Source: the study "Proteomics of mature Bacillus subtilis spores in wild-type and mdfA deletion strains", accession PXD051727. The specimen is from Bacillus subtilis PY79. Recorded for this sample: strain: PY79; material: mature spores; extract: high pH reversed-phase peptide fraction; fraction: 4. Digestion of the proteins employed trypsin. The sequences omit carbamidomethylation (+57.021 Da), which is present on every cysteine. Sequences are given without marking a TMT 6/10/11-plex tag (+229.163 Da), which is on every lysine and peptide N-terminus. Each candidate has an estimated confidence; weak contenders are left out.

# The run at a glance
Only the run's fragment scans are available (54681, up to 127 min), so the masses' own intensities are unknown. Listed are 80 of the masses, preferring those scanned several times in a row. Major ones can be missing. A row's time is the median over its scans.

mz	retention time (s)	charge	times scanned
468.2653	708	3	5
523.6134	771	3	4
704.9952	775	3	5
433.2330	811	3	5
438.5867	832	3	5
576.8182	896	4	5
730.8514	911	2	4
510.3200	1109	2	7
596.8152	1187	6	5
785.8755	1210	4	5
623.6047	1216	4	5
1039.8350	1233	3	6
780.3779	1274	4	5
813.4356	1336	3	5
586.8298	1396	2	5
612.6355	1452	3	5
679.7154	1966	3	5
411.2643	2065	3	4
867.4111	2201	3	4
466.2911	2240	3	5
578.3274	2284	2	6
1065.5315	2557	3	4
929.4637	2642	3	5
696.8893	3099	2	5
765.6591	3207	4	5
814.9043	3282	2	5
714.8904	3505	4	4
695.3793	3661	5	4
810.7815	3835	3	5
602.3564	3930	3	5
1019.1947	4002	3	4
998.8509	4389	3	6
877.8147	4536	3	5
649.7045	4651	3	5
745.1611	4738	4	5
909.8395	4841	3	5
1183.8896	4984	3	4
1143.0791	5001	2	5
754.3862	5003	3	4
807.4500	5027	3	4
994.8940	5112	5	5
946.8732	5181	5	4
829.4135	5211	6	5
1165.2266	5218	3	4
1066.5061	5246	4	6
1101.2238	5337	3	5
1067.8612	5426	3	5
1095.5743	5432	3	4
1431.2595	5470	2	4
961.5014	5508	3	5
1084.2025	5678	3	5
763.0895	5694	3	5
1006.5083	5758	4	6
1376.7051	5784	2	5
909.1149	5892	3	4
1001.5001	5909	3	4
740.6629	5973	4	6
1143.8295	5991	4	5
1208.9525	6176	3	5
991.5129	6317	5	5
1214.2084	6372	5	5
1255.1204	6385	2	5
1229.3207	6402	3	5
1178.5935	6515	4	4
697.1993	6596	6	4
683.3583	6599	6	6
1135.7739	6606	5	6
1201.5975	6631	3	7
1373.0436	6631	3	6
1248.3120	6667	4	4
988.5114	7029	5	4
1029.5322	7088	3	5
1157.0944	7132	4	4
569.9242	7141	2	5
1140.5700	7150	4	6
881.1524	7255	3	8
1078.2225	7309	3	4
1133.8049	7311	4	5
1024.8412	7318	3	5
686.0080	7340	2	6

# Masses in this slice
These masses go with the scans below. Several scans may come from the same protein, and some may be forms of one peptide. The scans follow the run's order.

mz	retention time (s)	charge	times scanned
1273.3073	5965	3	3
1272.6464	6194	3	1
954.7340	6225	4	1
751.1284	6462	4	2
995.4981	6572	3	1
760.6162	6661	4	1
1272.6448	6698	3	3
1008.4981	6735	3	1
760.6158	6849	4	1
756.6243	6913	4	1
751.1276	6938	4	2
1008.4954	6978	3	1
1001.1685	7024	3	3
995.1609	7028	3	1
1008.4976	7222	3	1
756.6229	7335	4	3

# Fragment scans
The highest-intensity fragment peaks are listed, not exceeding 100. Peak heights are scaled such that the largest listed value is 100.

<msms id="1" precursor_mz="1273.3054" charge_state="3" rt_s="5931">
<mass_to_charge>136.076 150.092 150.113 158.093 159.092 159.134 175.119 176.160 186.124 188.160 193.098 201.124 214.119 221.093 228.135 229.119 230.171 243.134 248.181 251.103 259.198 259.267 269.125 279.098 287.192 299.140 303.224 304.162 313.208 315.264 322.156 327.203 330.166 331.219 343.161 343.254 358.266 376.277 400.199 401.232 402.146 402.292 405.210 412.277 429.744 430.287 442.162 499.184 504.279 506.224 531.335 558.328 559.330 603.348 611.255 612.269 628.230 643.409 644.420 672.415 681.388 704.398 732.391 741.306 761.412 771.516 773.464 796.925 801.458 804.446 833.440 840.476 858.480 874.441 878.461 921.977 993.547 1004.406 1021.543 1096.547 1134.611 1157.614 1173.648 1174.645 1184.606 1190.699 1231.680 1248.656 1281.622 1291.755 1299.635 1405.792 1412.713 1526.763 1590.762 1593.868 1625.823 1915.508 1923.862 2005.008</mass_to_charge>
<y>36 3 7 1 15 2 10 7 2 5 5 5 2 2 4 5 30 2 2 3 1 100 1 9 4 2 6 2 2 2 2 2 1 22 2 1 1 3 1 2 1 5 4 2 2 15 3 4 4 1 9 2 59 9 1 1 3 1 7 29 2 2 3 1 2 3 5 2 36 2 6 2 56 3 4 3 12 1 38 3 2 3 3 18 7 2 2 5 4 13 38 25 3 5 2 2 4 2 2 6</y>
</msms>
Best match: TVEIEGYYDINVWYSYADN(deam)TKTEVVTER at M+1
Confidence: good
Peaks accounted for: 175.119 is y1 +R, 304.162 is y2 +E, 405.210 is y3 +T, 504.279 is y4 +V, 603.348 is y5 +V, 732.391 is y6 +E, 833.440 is y7 +T, 1190.699 is y8 +K, 1291.755 is y9 +T, 796.925 is y12^2 +ADN(deam), 878.461 is y13^2 +Y, 921.977 is y14^2 +S, 1096.547 is y16^2 +WY, 331.219 is b1 +T, 430.287 is b2 +V, 559.330 is b3 +E, 672.415 is b4 +I, 801.458 is b5 +E, 858.480 is b6 +G, 1021.543 is b7 +Y, 1184.606 is b8 +Y, 1299.635 is b9 +D, 1412.713 is b10 +I, 1526.763 is b11 +N, 1625.823 is b12 +V, 158.093 is y1-NH3, 412.277 is b2-H2O, 840.476 is b6-H2O, 1281.622 is b9-H2O, 303.224 is a1, 402.292 is a2, 531.335 is a3, 644.420 is a4, 773.464 is a5, 993.547 is a7, 186.124 is NV-CO internal, 193.098 is GY-CO internal, 201.124 is VT internal, 214.119 is NV internal, 221.093 is GY internal, 228.135 is IN internal, 229.119 is VE internal, 243.134 is EI internal, 251.103 is YS internal, 279.098 is YD internal, 327.203 is INV internal, 330.166 is TEV internal, 343.161 is DIN internal, 400.199 is NVW internal, 442.162 is YYD internal, 499.184 is GYYD internal, 506.224 is YDIN internal, 136.076 is Imm-Y, 159.092 is Imm-W, 230.171 is tag ion

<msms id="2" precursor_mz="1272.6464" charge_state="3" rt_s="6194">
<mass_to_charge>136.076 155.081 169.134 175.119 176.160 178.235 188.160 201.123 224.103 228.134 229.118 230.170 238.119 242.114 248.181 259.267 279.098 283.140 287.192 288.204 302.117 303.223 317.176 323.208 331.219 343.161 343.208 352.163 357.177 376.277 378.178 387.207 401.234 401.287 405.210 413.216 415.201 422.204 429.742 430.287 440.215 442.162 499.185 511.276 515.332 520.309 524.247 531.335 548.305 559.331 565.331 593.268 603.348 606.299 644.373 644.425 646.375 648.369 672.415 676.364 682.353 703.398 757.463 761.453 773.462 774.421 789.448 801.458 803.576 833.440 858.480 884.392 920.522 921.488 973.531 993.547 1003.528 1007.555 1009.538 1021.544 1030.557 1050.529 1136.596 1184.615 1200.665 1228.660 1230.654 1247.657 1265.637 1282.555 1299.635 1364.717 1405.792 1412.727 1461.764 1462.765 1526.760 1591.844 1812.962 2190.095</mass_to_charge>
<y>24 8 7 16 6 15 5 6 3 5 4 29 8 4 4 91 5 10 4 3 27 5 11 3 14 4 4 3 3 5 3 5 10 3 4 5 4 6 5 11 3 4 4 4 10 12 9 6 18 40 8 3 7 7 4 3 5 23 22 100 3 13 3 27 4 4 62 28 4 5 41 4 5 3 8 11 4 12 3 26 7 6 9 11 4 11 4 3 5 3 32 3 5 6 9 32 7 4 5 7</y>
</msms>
Best match: TVEIEGYYDINVWYSYADNTKTEVVTER
Confidence: firm
Peaks accounted for: 175.119 is y1 +R, 405.210 is y3 +TE, 603.348 is y5 +VV, 833.440 is y7 +TE, 646.375 is y9^2 +TK, 1405.792 is y10 +N, 703.398 is y10^2, 1591.844 is y12 +AD, 331.219 is b1 +T, 430.287 is b2 +V, 559.331 is b3 +E, 672.415 is b4 +I, 801.458 is b5 +E, 858.480 is b6 +G, 1021.544 is b7 +Y, 1184.615 is b8 +Y, 1299.635 is b9 +D, 1412.727 is b10 +I, 1526.760 is b11 +N, 1003.528 is b7-H2O, 303.223 is a1, 531.335 is a3, 773.462 is a5, 993.547 is a7, 343.161 is DIN internal, 442.162 is YYD internal, 499.185 is GYYD internal, 136.076 is Imm-Y, 230.170 is tag ion

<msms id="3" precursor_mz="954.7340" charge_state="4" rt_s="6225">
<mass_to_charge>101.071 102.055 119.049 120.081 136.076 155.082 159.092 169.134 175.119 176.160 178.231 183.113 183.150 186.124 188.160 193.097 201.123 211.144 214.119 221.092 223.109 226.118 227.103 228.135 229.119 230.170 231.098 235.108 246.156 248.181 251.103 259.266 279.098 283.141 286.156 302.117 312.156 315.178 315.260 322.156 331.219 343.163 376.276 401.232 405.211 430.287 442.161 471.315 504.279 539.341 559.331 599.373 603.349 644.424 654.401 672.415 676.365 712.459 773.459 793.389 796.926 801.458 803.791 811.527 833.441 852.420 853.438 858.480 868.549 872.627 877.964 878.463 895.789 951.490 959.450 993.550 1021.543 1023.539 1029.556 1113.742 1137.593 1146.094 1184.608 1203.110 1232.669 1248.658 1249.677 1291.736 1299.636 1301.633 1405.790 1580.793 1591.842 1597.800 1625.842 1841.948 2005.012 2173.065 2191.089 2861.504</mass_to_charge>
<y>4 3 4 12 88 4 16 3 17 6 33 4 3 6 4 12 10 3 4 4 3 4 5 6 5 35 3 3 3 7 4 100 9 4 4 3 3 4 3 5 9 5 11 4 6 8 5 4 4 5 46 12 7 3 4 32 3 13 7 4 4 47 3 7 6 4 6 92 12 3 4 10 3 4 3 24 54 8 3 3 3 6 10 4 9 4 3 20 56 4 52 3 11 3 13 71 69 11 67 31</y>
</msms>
The same neutral mass as scan 2, at another charge. Shared peaks include scan 2's b8, b9, y1, y3, y5, y7, y10 and y12.
Best match: TVEIEGYYDINVWYSYADNTKTEVVTER
Confidence: firm
Peaks accounted for: 175.119 is y1 +R, 405.211 is y3 +TE, 504.279 is y4 +V, 603.349 is y5 +V, 833.441 is y7 +TE, 1291.736 is y9 +TK, 1405.790 is y10 +N, 1591.842 is y12 +AD, 877.964 is y13^2 +Y, 1841.948 is y14 +S, 2005.012 is y15 +Y, 2191.089 is y16 +W, 331.219 is b1 +T, 430.287 is b2 +V, 559.331 is b3 +E, 672.415 is b4 +I, 801.458 is b5 +E, 858.480 is b6 +G, 1021.543 is b7 +Y, 1184.608 is b8 +Y, 1299.636 is b9 +D, 1625.842 is b12 +INV, 2173.065 is y16-H2O, 654.401 is b4-H2O, 644.424 is a4, 773.459 is a5, 993.550 is a7, 183.113 is VT-H2O internal, 186.124 is NV-CO internal, 193.097 is GY-CO internal, 201.123 is VT internal, 214.119 is NV internal, 221.092 is GY internal, 223.109 is YS-CO internal, 228.135 is IN internal, 229.119 is VE internal, 231.098 is TE internal, 235.108 is YA internal, 251.103 is YS internal, 279.098 is YD internal, 286.156 is VW internal, 343.163 is DIN internal, 442.161 is YYD internal, 102.055 is Imm-E, 136.076 is Imm-Y, 159.092 is Imm-W, 230.170 is tag ion

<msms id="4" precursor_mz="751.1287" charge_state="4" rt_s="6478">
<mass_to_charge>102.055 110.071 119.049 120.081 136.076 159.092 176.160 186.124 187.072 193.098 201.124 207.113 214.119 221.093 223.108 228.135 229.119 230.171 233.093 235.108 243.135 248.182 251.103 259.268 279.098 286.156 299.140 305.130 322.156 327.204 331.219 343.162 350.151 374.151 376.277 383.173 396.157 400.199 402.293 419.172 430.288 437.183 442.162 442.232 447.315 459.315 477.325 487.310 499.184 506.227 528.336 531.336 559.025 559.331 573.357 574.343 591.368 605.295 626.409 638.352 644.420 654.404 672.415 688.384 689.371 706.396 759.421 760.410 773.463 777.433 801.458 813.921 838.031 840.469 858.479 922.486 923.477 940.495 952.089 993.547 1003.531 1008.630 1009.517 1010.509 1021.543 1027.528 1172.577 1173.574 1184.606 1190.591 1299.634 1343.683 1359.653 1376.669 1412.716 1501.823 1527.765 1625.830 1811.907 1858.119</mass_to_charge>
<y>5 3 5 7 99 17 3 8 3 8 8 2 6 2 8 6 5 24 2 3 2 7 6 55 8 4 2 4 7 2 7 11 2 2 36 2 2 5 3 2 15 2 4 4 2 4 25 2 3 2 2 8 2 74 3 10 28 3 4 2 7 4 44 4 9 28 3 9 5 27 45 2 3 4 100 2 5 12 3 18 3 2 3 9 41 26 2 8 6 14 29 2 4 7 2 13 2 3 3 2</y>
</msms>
Compared with scan 3, the neutral mass is about 814.42 Da lighter. Recurring here: that scan's b3, b4, b5, b6, b7, b8, b9 and b12. Shifted by that mass: scan 3's y9 to 477.325 (y2 here), y10 to 591.368 (y3 here), y12 to 777.433 (y5 here), y14 to 1027.528 (y7 here), y15 to 1190.591 (y8 here).
Best match: TVEIEGYYDINVWYSYADNTK
Confidence: firm
Peaks accounted for: 376.277 is y1 +K, 477.325 is y2 +T, 591.368 is y3 +N, 706.396 is y4 +D, 777.433 is y5 +A, 940.495 is y6 +Y, 1027.528 is y7 +S, 1190.591 is y8 +Y, 1376.669 is y9 +W, 331.219 is b1 +T, 430.288 is b2 +V, 559.331 is b3 +E, 672.415 is b4 +I, 801.458 is b5 +E, 858.479 is b6 +G, 1021.543 is b7 +Y, 1184.606 is b8 +Y, 1299.634 is b9 +D, 1412.716 is b10 +I, 1625.830 is b12 +NV, 1811.907 is b13 +W, 459.315 is y2-H2O, 573.357 is y3-H2O, 574.343 is y3-NH3, 688.384 is y4-H2O, 689.371 is y4-NH3, 759.421 is y5-H2O, 760.410 is y5-NH3, 922.486 is y6-H2O, 923.477 is y6-NH3, 1009.517 is y7-H2O, 1010.509 is y7-NH3, 1172.577 is y8-H2O, 1173.574 is y8-NH3, 1359.653 is y9-NH3, 654.404 is b4-H2O, 840.469 is b6-H2O, 1003.531 is b7-H2O, 402.293 is a2, 531.336 is a3, 644.420 is a4, 773.463 is a5, 993.547 is a7, 186.124 is NV-CO internal, 187.072 is EG internal, 193.098 is GY-CO internal, 201.124 is VE-CO internal, 207.113 is YA-CO internal, 214.119 is NV internal, 221.093 is GY internal, 223.108 is YS-CO internal, 228.135 is IN internal, 229.119 is VE internal, 233.093 is YS-H2O internal, 235.108 is YA internal, 243.135 is EI internal, 251.103 is YS internal, 279.098 is YD internal, 286.156 is VW internal, 322.156 is WY-CO internal, 327.204 is INV internal, 343.162 is DIN internal, 350.151 is WY internal, 400.199 is NVW internal, 419.172 is WYS-H2O internal, 437.183 is WYS internal, 442.162 is YYD internal, 442.232 is DINV internal, 499.184 is GYYD internal, 506.227 is YDIN internal, 102.055 is Imm-E, 136.076 is Imm-Y, 159.092 is Imm-W, 230.171 is tag ion

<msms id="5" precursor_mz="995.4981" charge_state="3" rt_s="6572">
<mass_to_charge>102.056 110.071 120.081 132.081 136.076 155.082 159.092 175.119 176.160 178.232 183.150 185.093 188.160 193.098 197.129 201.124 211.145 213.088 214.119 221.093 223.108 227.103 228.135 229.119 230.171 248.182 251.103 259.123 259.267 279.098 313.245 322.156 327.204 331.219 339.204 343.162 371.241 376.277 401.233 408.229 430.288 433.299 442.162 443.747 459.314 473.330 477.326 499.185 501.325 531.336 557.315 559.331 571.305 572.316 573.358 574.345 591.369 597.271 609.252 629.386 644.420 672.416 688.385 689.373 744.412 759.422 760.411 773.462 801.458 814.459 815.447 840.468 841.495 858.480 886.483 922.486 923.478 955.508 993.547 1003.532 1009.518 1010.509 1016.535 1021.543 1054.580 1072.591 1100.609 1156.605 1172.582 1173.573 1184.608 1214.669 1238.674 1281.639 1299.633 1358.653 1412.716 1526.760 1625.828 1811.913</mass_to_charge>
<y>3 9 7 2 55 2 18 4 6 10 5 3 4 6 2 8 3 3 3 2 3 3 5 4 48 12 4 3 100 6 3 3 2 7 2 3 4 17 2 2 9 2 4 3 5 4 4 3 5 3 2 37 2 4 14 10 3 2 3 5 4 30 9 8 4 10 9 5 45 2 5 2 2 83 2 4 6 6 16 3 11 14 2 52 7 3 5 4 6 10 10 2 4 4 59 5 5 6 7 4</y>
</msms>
Relative to scan 4, the neutral mass is about 17.01 Da lighter. Recurring here: that scan's b7, b8, b9, b10, b12, b13, y1 and y2. Shifted by that mass: that scan's y3 to 574.345, y4 to 689.373, y5 to 760.411, y6 to 923.478, y7 to 1010.509.
Best match: TVEIEGYYDINVWYSYADN(-nh3)TK
Confidence: tentative
Peaks accounted for: 376.277 is y1 +K, 477.326 is y2 +T, 574.345 is y3 +N(-nh3), 689.373 is y4 +D, 760.411 is y5 +A, 923.478 is y6 +Y, 1010.509 is y7 +S, 1173.573 is y8 +Y, 331.219 is b1 +T, 430.288 is b2 +V, 559.331 is b3 +E, 672.416 is b4 +I, 801.458 is b5 +E, 858.480 is b6 +G, 1021.543 is b7 +Y, 1184.608 is b8 +Y, 1299.633 is b9 +D, 1412.716 is b10 +I, 1526.760 is b11 +N, 1625.828 is b12 +V, 1811.913 is b13 +W, 459.314 is y2-H2O, 557.315 is y3-NH3, 840.468 is b6-H2O, 1003.532 is b7-H2O, 531.336 is a3, 644.420 is a4, 773.462 is a5, 993.547 is a7, 1156.605 is a8, 193.098 is GY-CO internal, 201.124 is VE-CO internal, 214.119 is NV internal, 221.093 is GY internal, 223.108 is YS-CO internal, 228.135 is IN internal, 229.119 is VE internal, 251.103 is YS internal, 279.098 is YD internal, 327.204 is INV internal, 343.162 is DIN internal, 442.162 is YYD internal, 499.185 is GYYD internal, 102.056 is Imm-E, 136.076 is Imm-Y, 159.092 is Imm-W, 230.171 is tag ion

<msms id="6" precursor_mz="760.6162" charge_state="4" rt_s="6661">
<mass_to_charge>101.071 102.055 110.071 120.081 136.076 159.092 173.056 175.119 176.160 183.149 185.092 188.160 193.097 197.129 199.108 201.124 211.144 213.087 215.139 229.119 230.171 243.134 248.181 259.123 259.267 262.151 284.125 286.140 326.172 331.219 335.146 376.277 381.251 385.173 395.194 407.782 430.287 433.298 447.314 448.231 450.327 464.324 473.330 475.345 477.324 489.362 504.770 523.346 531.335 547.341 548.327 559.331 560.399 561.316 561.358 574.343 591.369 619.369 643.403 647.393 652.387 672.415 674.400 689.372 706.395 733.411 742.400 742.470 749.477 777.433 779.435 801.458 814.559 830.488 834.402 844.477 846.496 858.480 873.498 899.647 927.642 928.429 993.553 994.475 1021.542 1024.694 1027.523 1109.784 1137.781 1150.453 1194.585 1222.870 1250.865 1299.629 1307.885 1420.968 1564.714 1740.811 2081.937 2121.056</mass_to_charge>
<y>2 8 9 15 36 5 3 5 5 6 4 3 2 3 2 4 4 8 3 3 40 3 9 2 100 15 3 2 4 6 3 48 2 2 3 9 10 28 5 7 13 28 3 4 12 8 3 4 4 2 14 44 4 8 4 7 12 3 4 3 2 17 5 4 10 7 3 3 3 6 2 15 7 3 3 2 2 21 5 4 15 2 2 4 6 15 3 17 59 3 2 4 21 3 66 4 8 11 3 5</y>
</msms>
Best match: unassigned

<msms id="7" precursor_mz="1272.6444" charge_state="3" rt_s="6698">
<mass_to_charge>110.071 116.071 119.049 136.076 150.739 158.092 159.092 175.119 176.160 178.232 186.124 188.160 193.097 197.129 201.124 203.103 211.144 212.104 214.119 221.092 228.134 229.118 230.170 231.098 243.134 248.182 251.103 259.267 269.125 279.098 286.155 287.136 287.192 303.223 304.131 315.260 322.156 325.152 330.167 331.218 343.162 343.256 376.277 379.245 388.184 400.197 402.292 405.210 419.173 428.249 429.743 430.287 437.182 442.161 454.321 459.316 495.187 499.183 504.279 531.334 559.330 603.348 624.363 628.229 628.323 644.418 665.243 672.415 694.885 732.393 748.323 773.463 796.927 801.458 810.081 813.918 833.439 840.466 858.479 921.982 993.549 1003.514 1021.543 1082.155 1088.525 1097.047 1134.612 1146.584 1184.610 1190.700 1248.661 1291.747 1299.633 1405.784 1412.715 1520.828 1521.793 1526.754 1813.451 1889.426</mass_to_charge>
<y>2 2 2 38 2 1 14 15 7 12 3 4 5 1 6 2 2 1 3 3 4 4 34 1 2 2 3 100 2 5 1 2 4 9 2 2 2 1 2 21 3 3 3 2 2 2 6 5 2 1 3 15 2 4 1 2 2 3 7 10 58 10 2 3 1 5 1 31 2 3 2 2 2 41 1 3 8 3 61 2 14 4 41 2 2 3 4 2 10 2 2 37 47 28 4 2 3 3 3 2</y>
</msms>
Same neutral mass as scan 3, in a different charge state, but 8 min later. The peaks in common include scan 3's b9, y1, y3, y4, y5, y7, y9 and y10.
Best match: TVEIEGYYDINVWYSYADNTKTEVVTER
Confidence: firm
Peaks accounted for: 175.119 is y1 +R, 405.210 is y3 +TE, 504.279 is y4 +V, 603.348 is y5 +V, 732.393 is y6 +E, 833.439 is y7 +T, 1190.700 is y8 +K, 1291.747 is y9 +T, 1405.784 is y10 +N, 1520.828 is y11 +D, 331.218 is b1 +T, 430.287 is b2 +V, 559.330 is b3 +E, 672.415 is b4 +I, 801.458 is b5 +E, 858.479 is b6 +G, 1021.543 is b7 +Y, 1184.610 is b8 +Y, 1299.633 is b9 +D, 1412.715 is b10 +I, 1526.754 is b11 +N, 158.092 is y1-NH3, 286.155 is y2-H2O, 287.136 is y2-NH3, 388.184 is y3-NH3, 694.885 is y10-NH3^2, 840.466 is b6-H2O, 303.223 is a1, 402.292 is a2, 531.334 is a3, 644.418 is a4, 773.463 is a5, 993.549 is a7, 186.124 is NV-CO internal, 193.097 is GY-CO internal, 201.124 is VT internal, 203.103 is TE-CO internal, 214.119 is NV internal, 221.092 is GY internal, 228.134 is IN internal, 229.118 is VE internal, 231.098 is TE internal, 243.134 is EI internal, 251.103 is YS internal, 279.098 is YD internal, 330.167 is TEV internal, 343.162 is DIN internal, 400.197 is NVW internal, 419.173 is WYS-H2O internal, 437.182 is WYS internal, 442.161 is YYD internal, 459.316 is TK internal, 499.183 is GYYD internal, 136.076 is Imm-Y, 159.092 is Imm-W, 230.170 is tag ion

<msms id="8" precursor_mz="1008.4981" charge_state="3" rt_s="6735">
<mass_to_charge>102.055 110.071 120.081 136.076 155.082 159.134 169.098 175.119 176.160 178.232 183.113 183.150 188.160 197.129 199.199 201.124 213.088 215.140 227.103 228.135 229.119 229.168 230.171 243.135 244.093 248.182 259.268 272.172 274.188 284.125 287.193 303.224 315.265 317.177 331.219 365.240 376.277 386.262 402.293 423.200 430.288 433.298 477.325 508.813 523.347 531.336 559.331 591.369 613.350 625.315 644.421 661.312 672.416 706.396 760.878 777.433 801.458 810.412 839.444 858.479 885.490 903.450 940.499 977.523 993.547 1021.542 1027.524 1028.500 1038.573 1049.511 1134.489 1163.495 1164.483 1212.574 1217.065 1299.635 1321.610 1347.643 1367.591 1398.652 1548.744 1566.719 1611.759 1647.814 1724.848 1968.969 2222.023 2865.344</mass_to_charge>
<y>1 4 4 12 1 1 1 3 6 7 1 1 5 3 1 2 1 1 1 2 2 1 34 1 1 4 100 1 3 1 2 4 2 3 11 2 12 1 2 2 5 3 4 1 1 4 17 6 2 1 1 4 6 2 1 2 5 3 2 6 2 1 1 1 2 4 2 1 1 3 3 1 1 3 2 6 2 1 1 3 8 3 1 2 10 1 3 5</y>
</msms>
Best match: no confident match

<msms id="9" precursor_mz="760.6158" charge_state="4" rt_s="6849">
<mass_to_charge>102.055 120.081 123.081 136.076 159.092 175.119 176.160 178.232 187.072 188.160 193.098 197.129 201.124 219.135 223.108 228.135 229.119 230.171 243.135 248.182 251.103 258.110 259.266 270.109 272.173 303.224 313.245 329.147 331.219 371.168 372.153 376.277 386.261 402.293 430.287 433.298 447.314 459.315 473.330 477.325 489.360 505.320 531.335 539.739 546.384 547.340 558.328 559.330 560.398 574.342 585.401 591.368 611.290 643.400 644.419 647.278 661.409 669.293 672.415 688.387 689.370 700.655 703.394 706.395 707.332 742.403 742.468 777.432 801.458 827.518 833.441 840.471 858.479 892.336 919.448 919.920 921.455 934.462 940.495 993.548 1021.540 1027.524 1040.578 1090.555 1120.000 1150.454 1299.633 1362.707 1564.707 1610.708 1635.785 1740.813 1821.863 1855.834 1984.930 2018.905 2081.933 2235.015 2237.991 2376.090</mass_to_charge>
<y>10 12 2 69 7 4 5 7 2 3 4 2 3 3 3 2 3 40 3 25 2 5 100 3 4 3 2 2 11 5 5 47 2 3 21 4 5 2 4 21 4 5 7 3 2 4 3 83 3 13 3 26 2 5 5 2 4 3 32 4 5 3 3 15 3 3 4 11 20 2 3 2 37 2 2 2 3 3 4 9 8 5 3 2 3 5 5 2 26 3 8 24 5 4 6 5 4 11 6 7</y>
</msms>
Best match: unknown

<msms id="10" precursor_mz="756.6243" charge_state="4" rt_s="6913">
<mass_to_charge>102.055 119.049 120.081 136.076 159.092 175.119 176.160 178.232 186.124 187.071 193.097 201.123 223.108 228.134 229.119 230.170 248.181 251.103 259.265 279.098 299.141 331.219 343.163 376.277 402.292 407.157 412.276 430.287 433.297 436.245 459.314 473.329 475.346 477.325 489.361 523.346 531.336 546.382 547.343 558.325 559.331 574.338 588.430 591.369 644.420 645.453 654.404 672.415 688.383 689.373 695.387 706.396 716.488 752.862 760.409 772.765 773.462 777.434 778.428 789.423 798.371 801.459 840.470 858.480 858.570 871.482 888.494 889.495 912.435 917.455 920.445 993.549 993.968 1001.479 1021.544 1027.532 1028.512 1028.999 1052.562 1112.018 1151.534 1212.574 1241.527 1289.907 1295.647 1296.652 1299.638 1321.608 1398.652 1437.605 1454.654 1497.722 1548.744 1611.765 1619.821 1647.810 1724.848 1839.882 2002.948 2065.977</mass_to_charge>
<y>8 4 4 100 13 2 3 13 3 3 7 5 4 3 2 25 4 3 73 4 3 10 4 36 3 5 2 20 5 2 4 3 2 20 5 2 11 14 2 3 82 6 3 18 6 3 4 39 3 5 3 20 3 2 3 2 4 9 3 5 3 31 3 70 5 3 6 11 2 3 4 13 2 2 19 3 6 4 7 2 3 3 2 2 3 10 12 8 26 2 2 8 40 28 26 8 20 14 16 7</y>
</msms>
Best match: no confident match

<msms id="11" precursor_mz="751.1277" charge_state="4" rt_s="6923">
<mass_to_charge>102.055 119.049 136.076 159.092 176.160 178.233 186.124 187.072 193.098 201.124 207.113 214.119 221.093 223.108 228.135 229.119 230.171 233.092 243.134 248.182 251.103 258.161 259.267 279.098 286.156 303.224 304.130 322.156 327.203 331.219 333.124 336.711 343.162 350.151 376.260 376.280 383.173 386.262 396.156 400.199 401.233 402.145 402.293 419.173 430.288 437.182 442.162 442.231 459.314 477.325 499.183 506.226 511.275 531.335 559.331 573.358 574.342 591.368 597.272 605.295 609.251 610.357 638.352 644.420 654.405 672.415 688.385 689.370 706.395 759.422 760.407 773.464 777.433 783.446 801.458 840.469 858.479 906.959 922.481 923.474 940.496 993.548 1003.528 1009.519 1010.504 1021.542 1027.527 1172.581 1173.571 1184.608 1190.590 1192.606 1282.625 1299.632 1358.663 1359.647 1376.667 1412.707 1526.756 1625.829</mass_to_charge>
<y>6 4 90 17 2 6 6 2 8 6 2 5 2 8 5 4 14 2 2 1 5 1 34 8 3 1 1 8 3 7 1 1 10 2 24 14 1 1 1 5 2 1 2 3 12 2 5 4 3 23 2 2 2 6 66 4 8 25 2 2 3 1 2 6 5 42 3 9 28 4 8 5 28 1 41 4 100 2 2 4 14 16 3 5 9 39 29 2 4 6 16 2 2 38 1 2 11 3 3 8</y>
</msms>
Same precursor as scan 4, but 7 min later. Shared peaks include that scan's y2, y3, y4, y5, y6, y7, y8 and y9.
Best match: TVEIEGYYDINVWYSYADNTK
Confidence: firm
Peaks accounted for: 376.280 is y1 +K, 477.325 is y2 +T, 591.368 is y3 +N, 706.395 is y4 +D, 777.433 is y5 +A, 940.496 is y6 +Y, 1027.527 is y7 +S, 1190.590 is y8 +Y, 1376.667 is y9 +W, 331.219 is b1 +T, 430.288 is b2 +V, 559.331 is b3 +E, 672.415 is b4 +I, 801.458 is b5 +E, 858.479 is b6 +G, 1021.542 is b7 +Y, 1184.608 is b8 +Y, 1299.632 is b9 +D, 1412.707 is b10 +I, 1526.756 is b11 +N, 1625.829 is b12 +V, 459.314 is y2-H2O, 573.358 is y3-H2O, 574.342 is y3-NH3, 688.385 is y4-H2O, 689.370 is y4-NH3, 759.422 is y5-H2O, 760.407 is y5-NH3, 922.481 is y6-H2O, 923.474 is y6-NH3, 1009.519 is y7-H2O, 1010.504 is y7-NH3, 1172.581 is y8-H2O, 1173.571 is y8-NH3, 1358.663 is y9-H2O, 1359.647 is y9-NH3, 654.405 is b4-H2O, 783.446 is b5-H2O, 840.469 is b6-H2O, 1003.528 is b7-H2O, 303.224 is a1, 402.293 is a2, 531.335 is a3, 644.420 is a4, 773.464 is a5, 993.548 is a7, 186.124 is NV-CO internal, 187.072 is EG internal, 193.098 is GY-CO internal, 201.124 is VE-CO internal, 214.119 is NV internal, 221.093 is GY internal, 223.108 is YS-CO internal, 228.135 is IN internal, 229.119 is VE internal, 233.092 is YS-H2O internal, 243.134 is EI internal, 251.103 is YS internal, 258.161 is VW-CO internal, 279.098 is YD internal, 286.156 is VW internal, 322.156 is WY-CO internal, 327.203 is INV internal, 343.162 is DIN internal, 350.151 is WY internal, 400.199 is NVW internal, 419.173 is WYS-H2O internal, 437.182 is WYS internal, 442.162 is YYD internal, 442.231 is DINV internal, 499.183 is GYYD internal, 506.226 is YDIN internal, 102.055 is Imm-E, 136.076 is Imm-Y, 159.092 is Imm-W, 230.171 is tag ion

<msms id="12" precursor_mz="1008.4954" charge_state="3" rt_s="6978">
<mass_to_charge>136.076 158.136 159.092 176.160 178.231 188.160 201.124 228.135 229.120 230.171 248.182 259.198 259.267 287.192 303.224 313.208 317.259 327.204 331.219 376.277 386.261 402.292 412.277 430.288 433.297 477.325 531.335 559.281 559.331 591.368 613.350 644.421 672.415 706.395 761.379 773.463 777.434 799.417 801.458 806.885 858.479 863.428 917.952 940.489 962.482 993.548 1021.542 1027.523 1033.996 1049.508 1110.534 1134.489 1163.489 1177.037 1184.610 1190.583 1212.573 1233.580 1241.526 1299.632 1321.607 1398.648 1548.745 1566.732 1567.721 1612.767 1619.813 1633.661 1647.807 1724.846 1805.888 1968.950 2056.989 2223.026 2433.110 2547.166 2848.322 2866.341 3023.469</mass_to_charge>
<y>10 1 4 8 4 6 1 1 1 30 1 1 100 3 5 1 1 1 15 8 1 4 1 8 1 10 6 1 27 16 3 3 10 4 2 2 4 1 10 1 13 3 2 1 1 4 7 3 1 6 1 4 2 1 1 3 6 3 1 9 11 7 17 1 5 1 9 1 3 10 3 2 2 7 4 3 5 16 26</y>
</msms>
Compared with scan 4, the neutral mass is about 21.98 Da heavier. Recurring here: that scan's y1, y2, y3, y4, y5, y6, y7 and y8. Shifted by that mass: scan 4's b9 to 1321.607, b12 to 1647.807.
Best match: TVEIEGYYDINVWYSYADNTK plus a sodium ion in place of a proton (+21.982 Da), site not determined
Confidence: good
Peaks accounted for: 376.277 is y1 +K, 477.325 is y2 +T, 591.368 is y3 +N, 706.395 is y4 +D, 777.434 is y5 +A, 940.489 is y6 +Y, 1027.523 is y7 +S, 1190.583 is y8 +Y, 2223.026 is y16, 331.219 is b1 +T, 430.288 is b2 +V, 559.331 is b3 +E, 672.415 is b4 +I, 801.458 is b5 +E, 858.479 is b6 +G, 1021.542 is b7 +Y, 1184.610 is b8 +Y, 1321.607 is b9 +D(na), 1548.745 is b11 +IN, 1647.807 is b12 +V, 2433.110 is b18, 2547.166 is b19 +N, 412.277 is b2-H2O, 303.224 is a1, 402.292 is a2, 531.335 is a3, 644.421 is a4, 773.463 is a5, 993.548 is a7, 1619.813 is a12, 3023.469 is p, 201.124 is VE-CO internal, 228.135 is IN internal, 229.120 is VE internal, 327.204 is INV internal, 136.076 is Imm-Y, 159.092 is Imm-W, 230.171 is tag ion

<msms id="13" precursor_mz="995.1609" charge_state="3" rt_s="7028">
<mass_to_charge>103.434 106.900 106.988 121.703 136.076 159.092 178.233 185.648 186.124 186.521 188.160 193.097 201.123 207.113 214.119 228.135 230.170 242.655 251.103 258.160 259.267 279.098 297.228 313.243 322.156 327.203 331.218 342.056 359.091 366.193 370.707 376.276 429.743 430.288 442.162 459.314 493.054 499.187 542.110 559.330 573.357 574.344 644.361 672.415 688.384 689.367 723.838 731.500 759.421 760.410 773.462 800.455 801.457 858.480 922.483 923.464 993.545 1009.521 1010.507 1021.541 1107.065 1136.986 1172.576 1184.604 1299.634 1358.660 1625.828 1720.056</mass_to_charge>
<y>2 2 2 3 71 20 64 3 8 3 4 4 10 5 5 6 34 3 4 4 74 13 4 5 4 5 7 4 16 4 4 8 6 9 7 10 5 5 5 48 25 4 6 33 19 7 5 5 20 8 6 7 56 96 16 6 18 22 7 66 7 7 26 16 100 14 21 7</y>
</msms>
Compared with scan 11, this peptide measures about 18.02 Da lighter. Recurring here: that scan's b4, b5, b6, b7, b8, b9, b12 and y1. Shifted by that mass: that scan's y2 to 459.314, y3 to 573.357, y4 to 688.384, y5 to 759.421, y6 to 922.483.
Best match: TVEIEGYYDINVWYSYADNT(-h2o)K
Confidence: good
Peaks accounted for: 376.276 is y1 +K, 459.314 is y2 +T(-h2o), 573.357 is y3 +N, 688.384 is y4 +D, 759.421 is y5 +A, 922.483 is y6 +Y, 1009.521 is y7 +S, 1172.576 is y8 +Y, 1358.660 is y9 +W, 331.218 is b1 +T, 430.288 is b2 +V, 559.330 is b3 +E, 672.415 is b4 +I, 801.457 is b5 +E, 858.480 is b6 +G, 1021.541 is b7 +Y, 1184.604 is b8 +Y, 1299.634 is b9 +D, 1625.828 is b12 +INV, 773.462 is a5, 993.545 is a7, 186.124 is NV-CO internal, 214.119 is NV internal, 228.135 is IN internal, 251.103 is YS internal, 279.098 is YD internal, 327.203 is INV internal, 442.162 is YYD internal, 499.187 is GYYD internal, 136.076 is Imm-Y, 159.092 is Imm-W, 230.170 is tag ion

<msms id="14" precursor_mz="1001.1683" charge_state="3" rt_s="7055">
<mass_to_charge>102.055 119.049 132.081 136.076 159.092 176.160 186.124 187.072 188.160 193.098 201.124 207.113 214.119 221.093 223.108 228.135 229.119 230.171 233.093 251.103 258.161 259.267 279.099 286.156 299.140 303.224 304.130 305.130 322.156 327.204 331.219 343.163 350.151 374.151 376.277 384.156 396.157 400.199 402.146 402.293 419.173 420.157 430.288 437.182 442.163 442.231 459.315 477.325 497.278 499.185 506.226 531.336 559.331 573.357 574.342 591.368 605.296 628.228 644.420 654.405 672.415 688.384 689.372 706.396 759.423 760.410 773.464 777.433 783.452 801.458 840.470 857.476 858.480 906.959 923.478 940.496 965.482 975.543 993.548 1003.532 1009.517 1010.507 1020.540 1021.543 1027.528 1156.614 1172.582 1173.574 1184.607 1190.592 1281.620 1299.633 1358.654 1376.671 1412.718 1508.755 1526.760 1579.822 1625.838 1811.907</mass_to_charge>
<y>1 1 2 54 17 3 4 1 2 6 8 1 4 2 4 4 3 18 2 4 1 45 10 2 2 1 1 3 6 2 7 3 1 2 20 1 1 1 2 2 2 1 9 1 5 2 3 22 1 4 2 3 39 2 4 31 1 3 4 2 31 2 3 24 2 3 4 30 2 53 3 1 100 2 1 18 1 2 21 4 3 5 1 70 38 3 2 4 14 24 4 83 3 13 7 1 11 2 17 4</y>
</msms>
Same neutral mass as scan 11, at another charge, but 2 min later. The peaks in common include scan 11's y2, y3, y4, y5, y6, y7, y8 and y9.
Best match: TVEIEGYYDINVWYSYADNTK
Confidence: firm
Peaks accounted for: 376.277 is y1 +K, 477.325 is y2 +T, 591.368 is y3 +N, 706.396 is y4 +D, 777.433 is y5 +A, 940.496 is y6 +Y, 1027.528 is y7 +S, 1190.592 is y8 +Y, 1376.671 is y9 +W, 331.219 is b1 +T, 430.288 is b2 +V, 559.331 is b3 +E, 672.415 is b4 +I, 801.458 is b5 +E, 858.480 is b6 +G, 1021.543 is b7 +Y, 1184.607 is b8 +Y, 1299.633 is b9 +D, 1412.718 is b10 +I, 1526.760 is b11 +N, 1625.838 is b12 +V, 1811.907 is b13 +W, 459.315 is y2-H2O, 573.357 is y3-H2O, 574.342 is y3-NH3, 688.384 is y4-H2O, 689.372 is y4-NH3, 759.423 is y5-H2O, 760.410 is y5-NH3, 923.478 is y6-NH3, 1009.517 is y7-H2O, 1010.507 is y7-NH3, 1172.582 is y8-H2O, 1173.574 is y8-NH3, 1358.654 is y9-H2O, 654.405 is b4-H2O, 783.452 is b5-H2O, 840.470 is b6-H2O, 1003.532 is b7-H2O, 1281.620 is b9-H2O, 1508.755 is b11-H2O, 303.224 is a1, 402.293 is a2, 531.336 is a3, 644.420 is a4, 773.464 is a5, 993.548 is a7, 1156.614 is a8, 186.124 is NV-CO internal, 187.072 is EG internal, 193.098 is GY-CO internal, 201.124 is VE-CO internal, 214.119 is NV internal, 221.093 is GY internal, 223.108 is YS-CO internal, 228.135 is IN internal, 229.119 is VE internal, 233.093 is YS-H2O internal, 251.103 is YS internal, 258.161 is VW-CO internal, 279.099 is YD internal, 286.156 is VW internal, 322.156 is WY-CO internal, 327.204 is INV internal, 343.163 is DIN internal, 350.151 is WY internal, 384.156 is GYY internal, 400.199 is NVW internal, 419.173 is WYS-H2O internal, 437.182 is WYS internal, 442.163 is YYD internal, 442.231 is DINV internal, 499.185 is GYYD internal, 506.226 is YDIN internal, 102.055 is Imm-E, 136.076 is Imm-Y, 159.092 is Imm-W, 230.171 is tag ion

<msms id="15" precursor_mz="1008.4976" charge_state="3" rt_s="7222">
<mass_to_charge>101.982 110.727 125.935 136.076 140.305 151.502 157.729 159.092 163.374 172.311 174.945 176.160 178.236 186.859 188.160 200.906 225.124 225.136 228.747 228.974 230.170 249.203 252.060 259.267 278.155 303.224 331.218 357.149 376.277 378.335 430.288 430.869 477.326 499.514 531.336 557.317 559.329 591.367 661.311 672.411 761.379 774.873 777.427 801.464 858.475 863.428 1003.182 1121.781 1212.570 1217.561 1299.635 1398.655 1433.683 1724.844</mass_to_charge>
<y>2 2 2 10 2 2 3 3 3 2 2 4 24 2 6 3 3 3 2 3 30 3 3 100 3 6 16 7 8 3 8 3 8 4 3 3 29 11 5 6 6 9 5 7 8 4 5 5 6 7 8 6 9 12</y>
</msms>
Same precursor as scan 12, but 4 min later. A modification may sit on another residue here, which would move the fragments between the two sites. Recurring here: scan 12's b2, b3, b4, b5, b6, y1, y2 and y3.
Best match: TVEIEGYYDINVWYSYADNTK, carrying a sodium ion in place of a proton (+21.982 Da) at an undetermined site
Confidence: good
Peaks accounted for: 376.277 is y1 +K, 477.326 is y2 +T, 591.367 is y3 +N, 1212.570 is y8, 1398.655 is y9 +W, 1724.844 is y12 +INV, 331.218 is b1 +T, 430.288 is b2 +V, 559.329 is b3 +E, 672.411 is b4 +I, 801.464 is b5 +E, 858.475 is b6 +G, 1299.635 is b9 +YYD, 303.224 is a1, 531.336 is a3, 136.076 is Imm-Y, 159.092 is Imm-W, 230.170 is tag ion

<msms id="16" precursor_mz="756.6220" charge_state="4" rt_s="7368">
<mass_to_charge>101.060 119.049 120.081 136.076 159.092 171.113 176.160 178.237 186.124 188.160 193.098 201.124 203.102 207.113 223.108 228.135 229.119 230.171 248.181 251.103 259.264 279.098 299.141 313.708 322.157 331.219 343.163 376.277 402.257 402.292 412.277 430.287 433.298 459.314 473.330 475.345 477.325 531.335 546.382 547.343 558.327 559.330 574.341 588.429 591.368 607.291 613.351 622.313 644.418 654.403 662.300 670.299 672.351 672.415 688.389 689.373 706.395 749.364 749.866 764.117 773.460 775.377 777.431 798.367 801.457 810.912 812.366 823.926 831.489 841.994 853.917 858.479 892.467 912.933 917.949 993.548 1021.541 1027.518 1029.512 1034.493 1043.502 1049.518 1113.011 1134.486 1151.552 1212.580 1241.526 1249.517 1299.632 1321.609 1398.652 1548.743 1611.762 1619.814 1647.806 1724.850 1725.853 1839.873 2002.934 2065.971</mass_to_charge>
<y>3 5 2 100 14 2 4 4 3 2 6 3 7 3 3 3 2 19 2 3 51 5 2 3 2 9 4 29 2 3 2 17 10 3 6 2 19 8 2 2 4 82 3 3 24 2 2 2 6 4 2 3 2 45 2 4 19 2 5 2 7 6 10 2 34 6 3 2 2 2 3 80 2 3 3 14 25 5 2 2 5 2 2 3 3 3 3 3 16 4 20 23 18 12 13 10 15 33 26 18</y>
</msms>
Best match: unassigned

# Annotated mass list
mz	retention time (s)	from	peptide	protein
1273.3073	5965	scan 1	TVEIEGYYDINVWYSYADN(deam)TKTEVVTER at M+1	cotE
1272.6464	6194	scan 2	TVEIEGYYDINVWYSYADNTKTEVVTER	cotE
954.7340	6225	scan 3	TVEIEGYYDINVWYSYADNTKTEVVTER	cotE
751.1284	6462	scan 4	TVEIEGYYDINVWYSYADNTK	cotE
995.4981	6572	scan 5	TVEIEGYYDINVWYSYADN(-nh3)TK (uncertain)	cotE, if the peptide is right
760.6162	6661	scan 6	unknown	-
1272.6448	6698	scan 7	TVEIEGYYDINVWYSYADNTKTEVVTER	cotE
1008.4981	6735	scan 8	unknown	-
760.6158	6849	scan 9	unknown	-
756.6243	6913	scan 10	unknown	-
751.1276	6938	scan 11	TVEIEGYYDINVWYSYADNTK	cotE
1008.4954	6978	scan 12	TVEIEGYYDINVWYSYADNTK + a sodium ion in place of a proton (+21.982 Da) (site open)	cotE
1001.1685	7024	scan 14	TVEIEGYYDINVWYSYADNTK	cotE
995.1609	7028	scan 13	TVEIEGYYDINVWYSYADNT(-h2o)K	cotE
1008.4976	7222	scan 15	TVEIEGYYDINVWYSYADNTK with a sodium ion in place of a proton (+21.982 Da) (unlocalised)	cotE
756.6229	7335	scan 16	unknown	-

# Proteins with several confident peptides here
- Scans 1, 2, 3, 4, 7, 11, 12, 13, 14 and 15: 2 peptides of Spore coat protein E (cotE, P14016). These scans cover residues 53-80 of its 181 residues. Scan 5 may belong here too.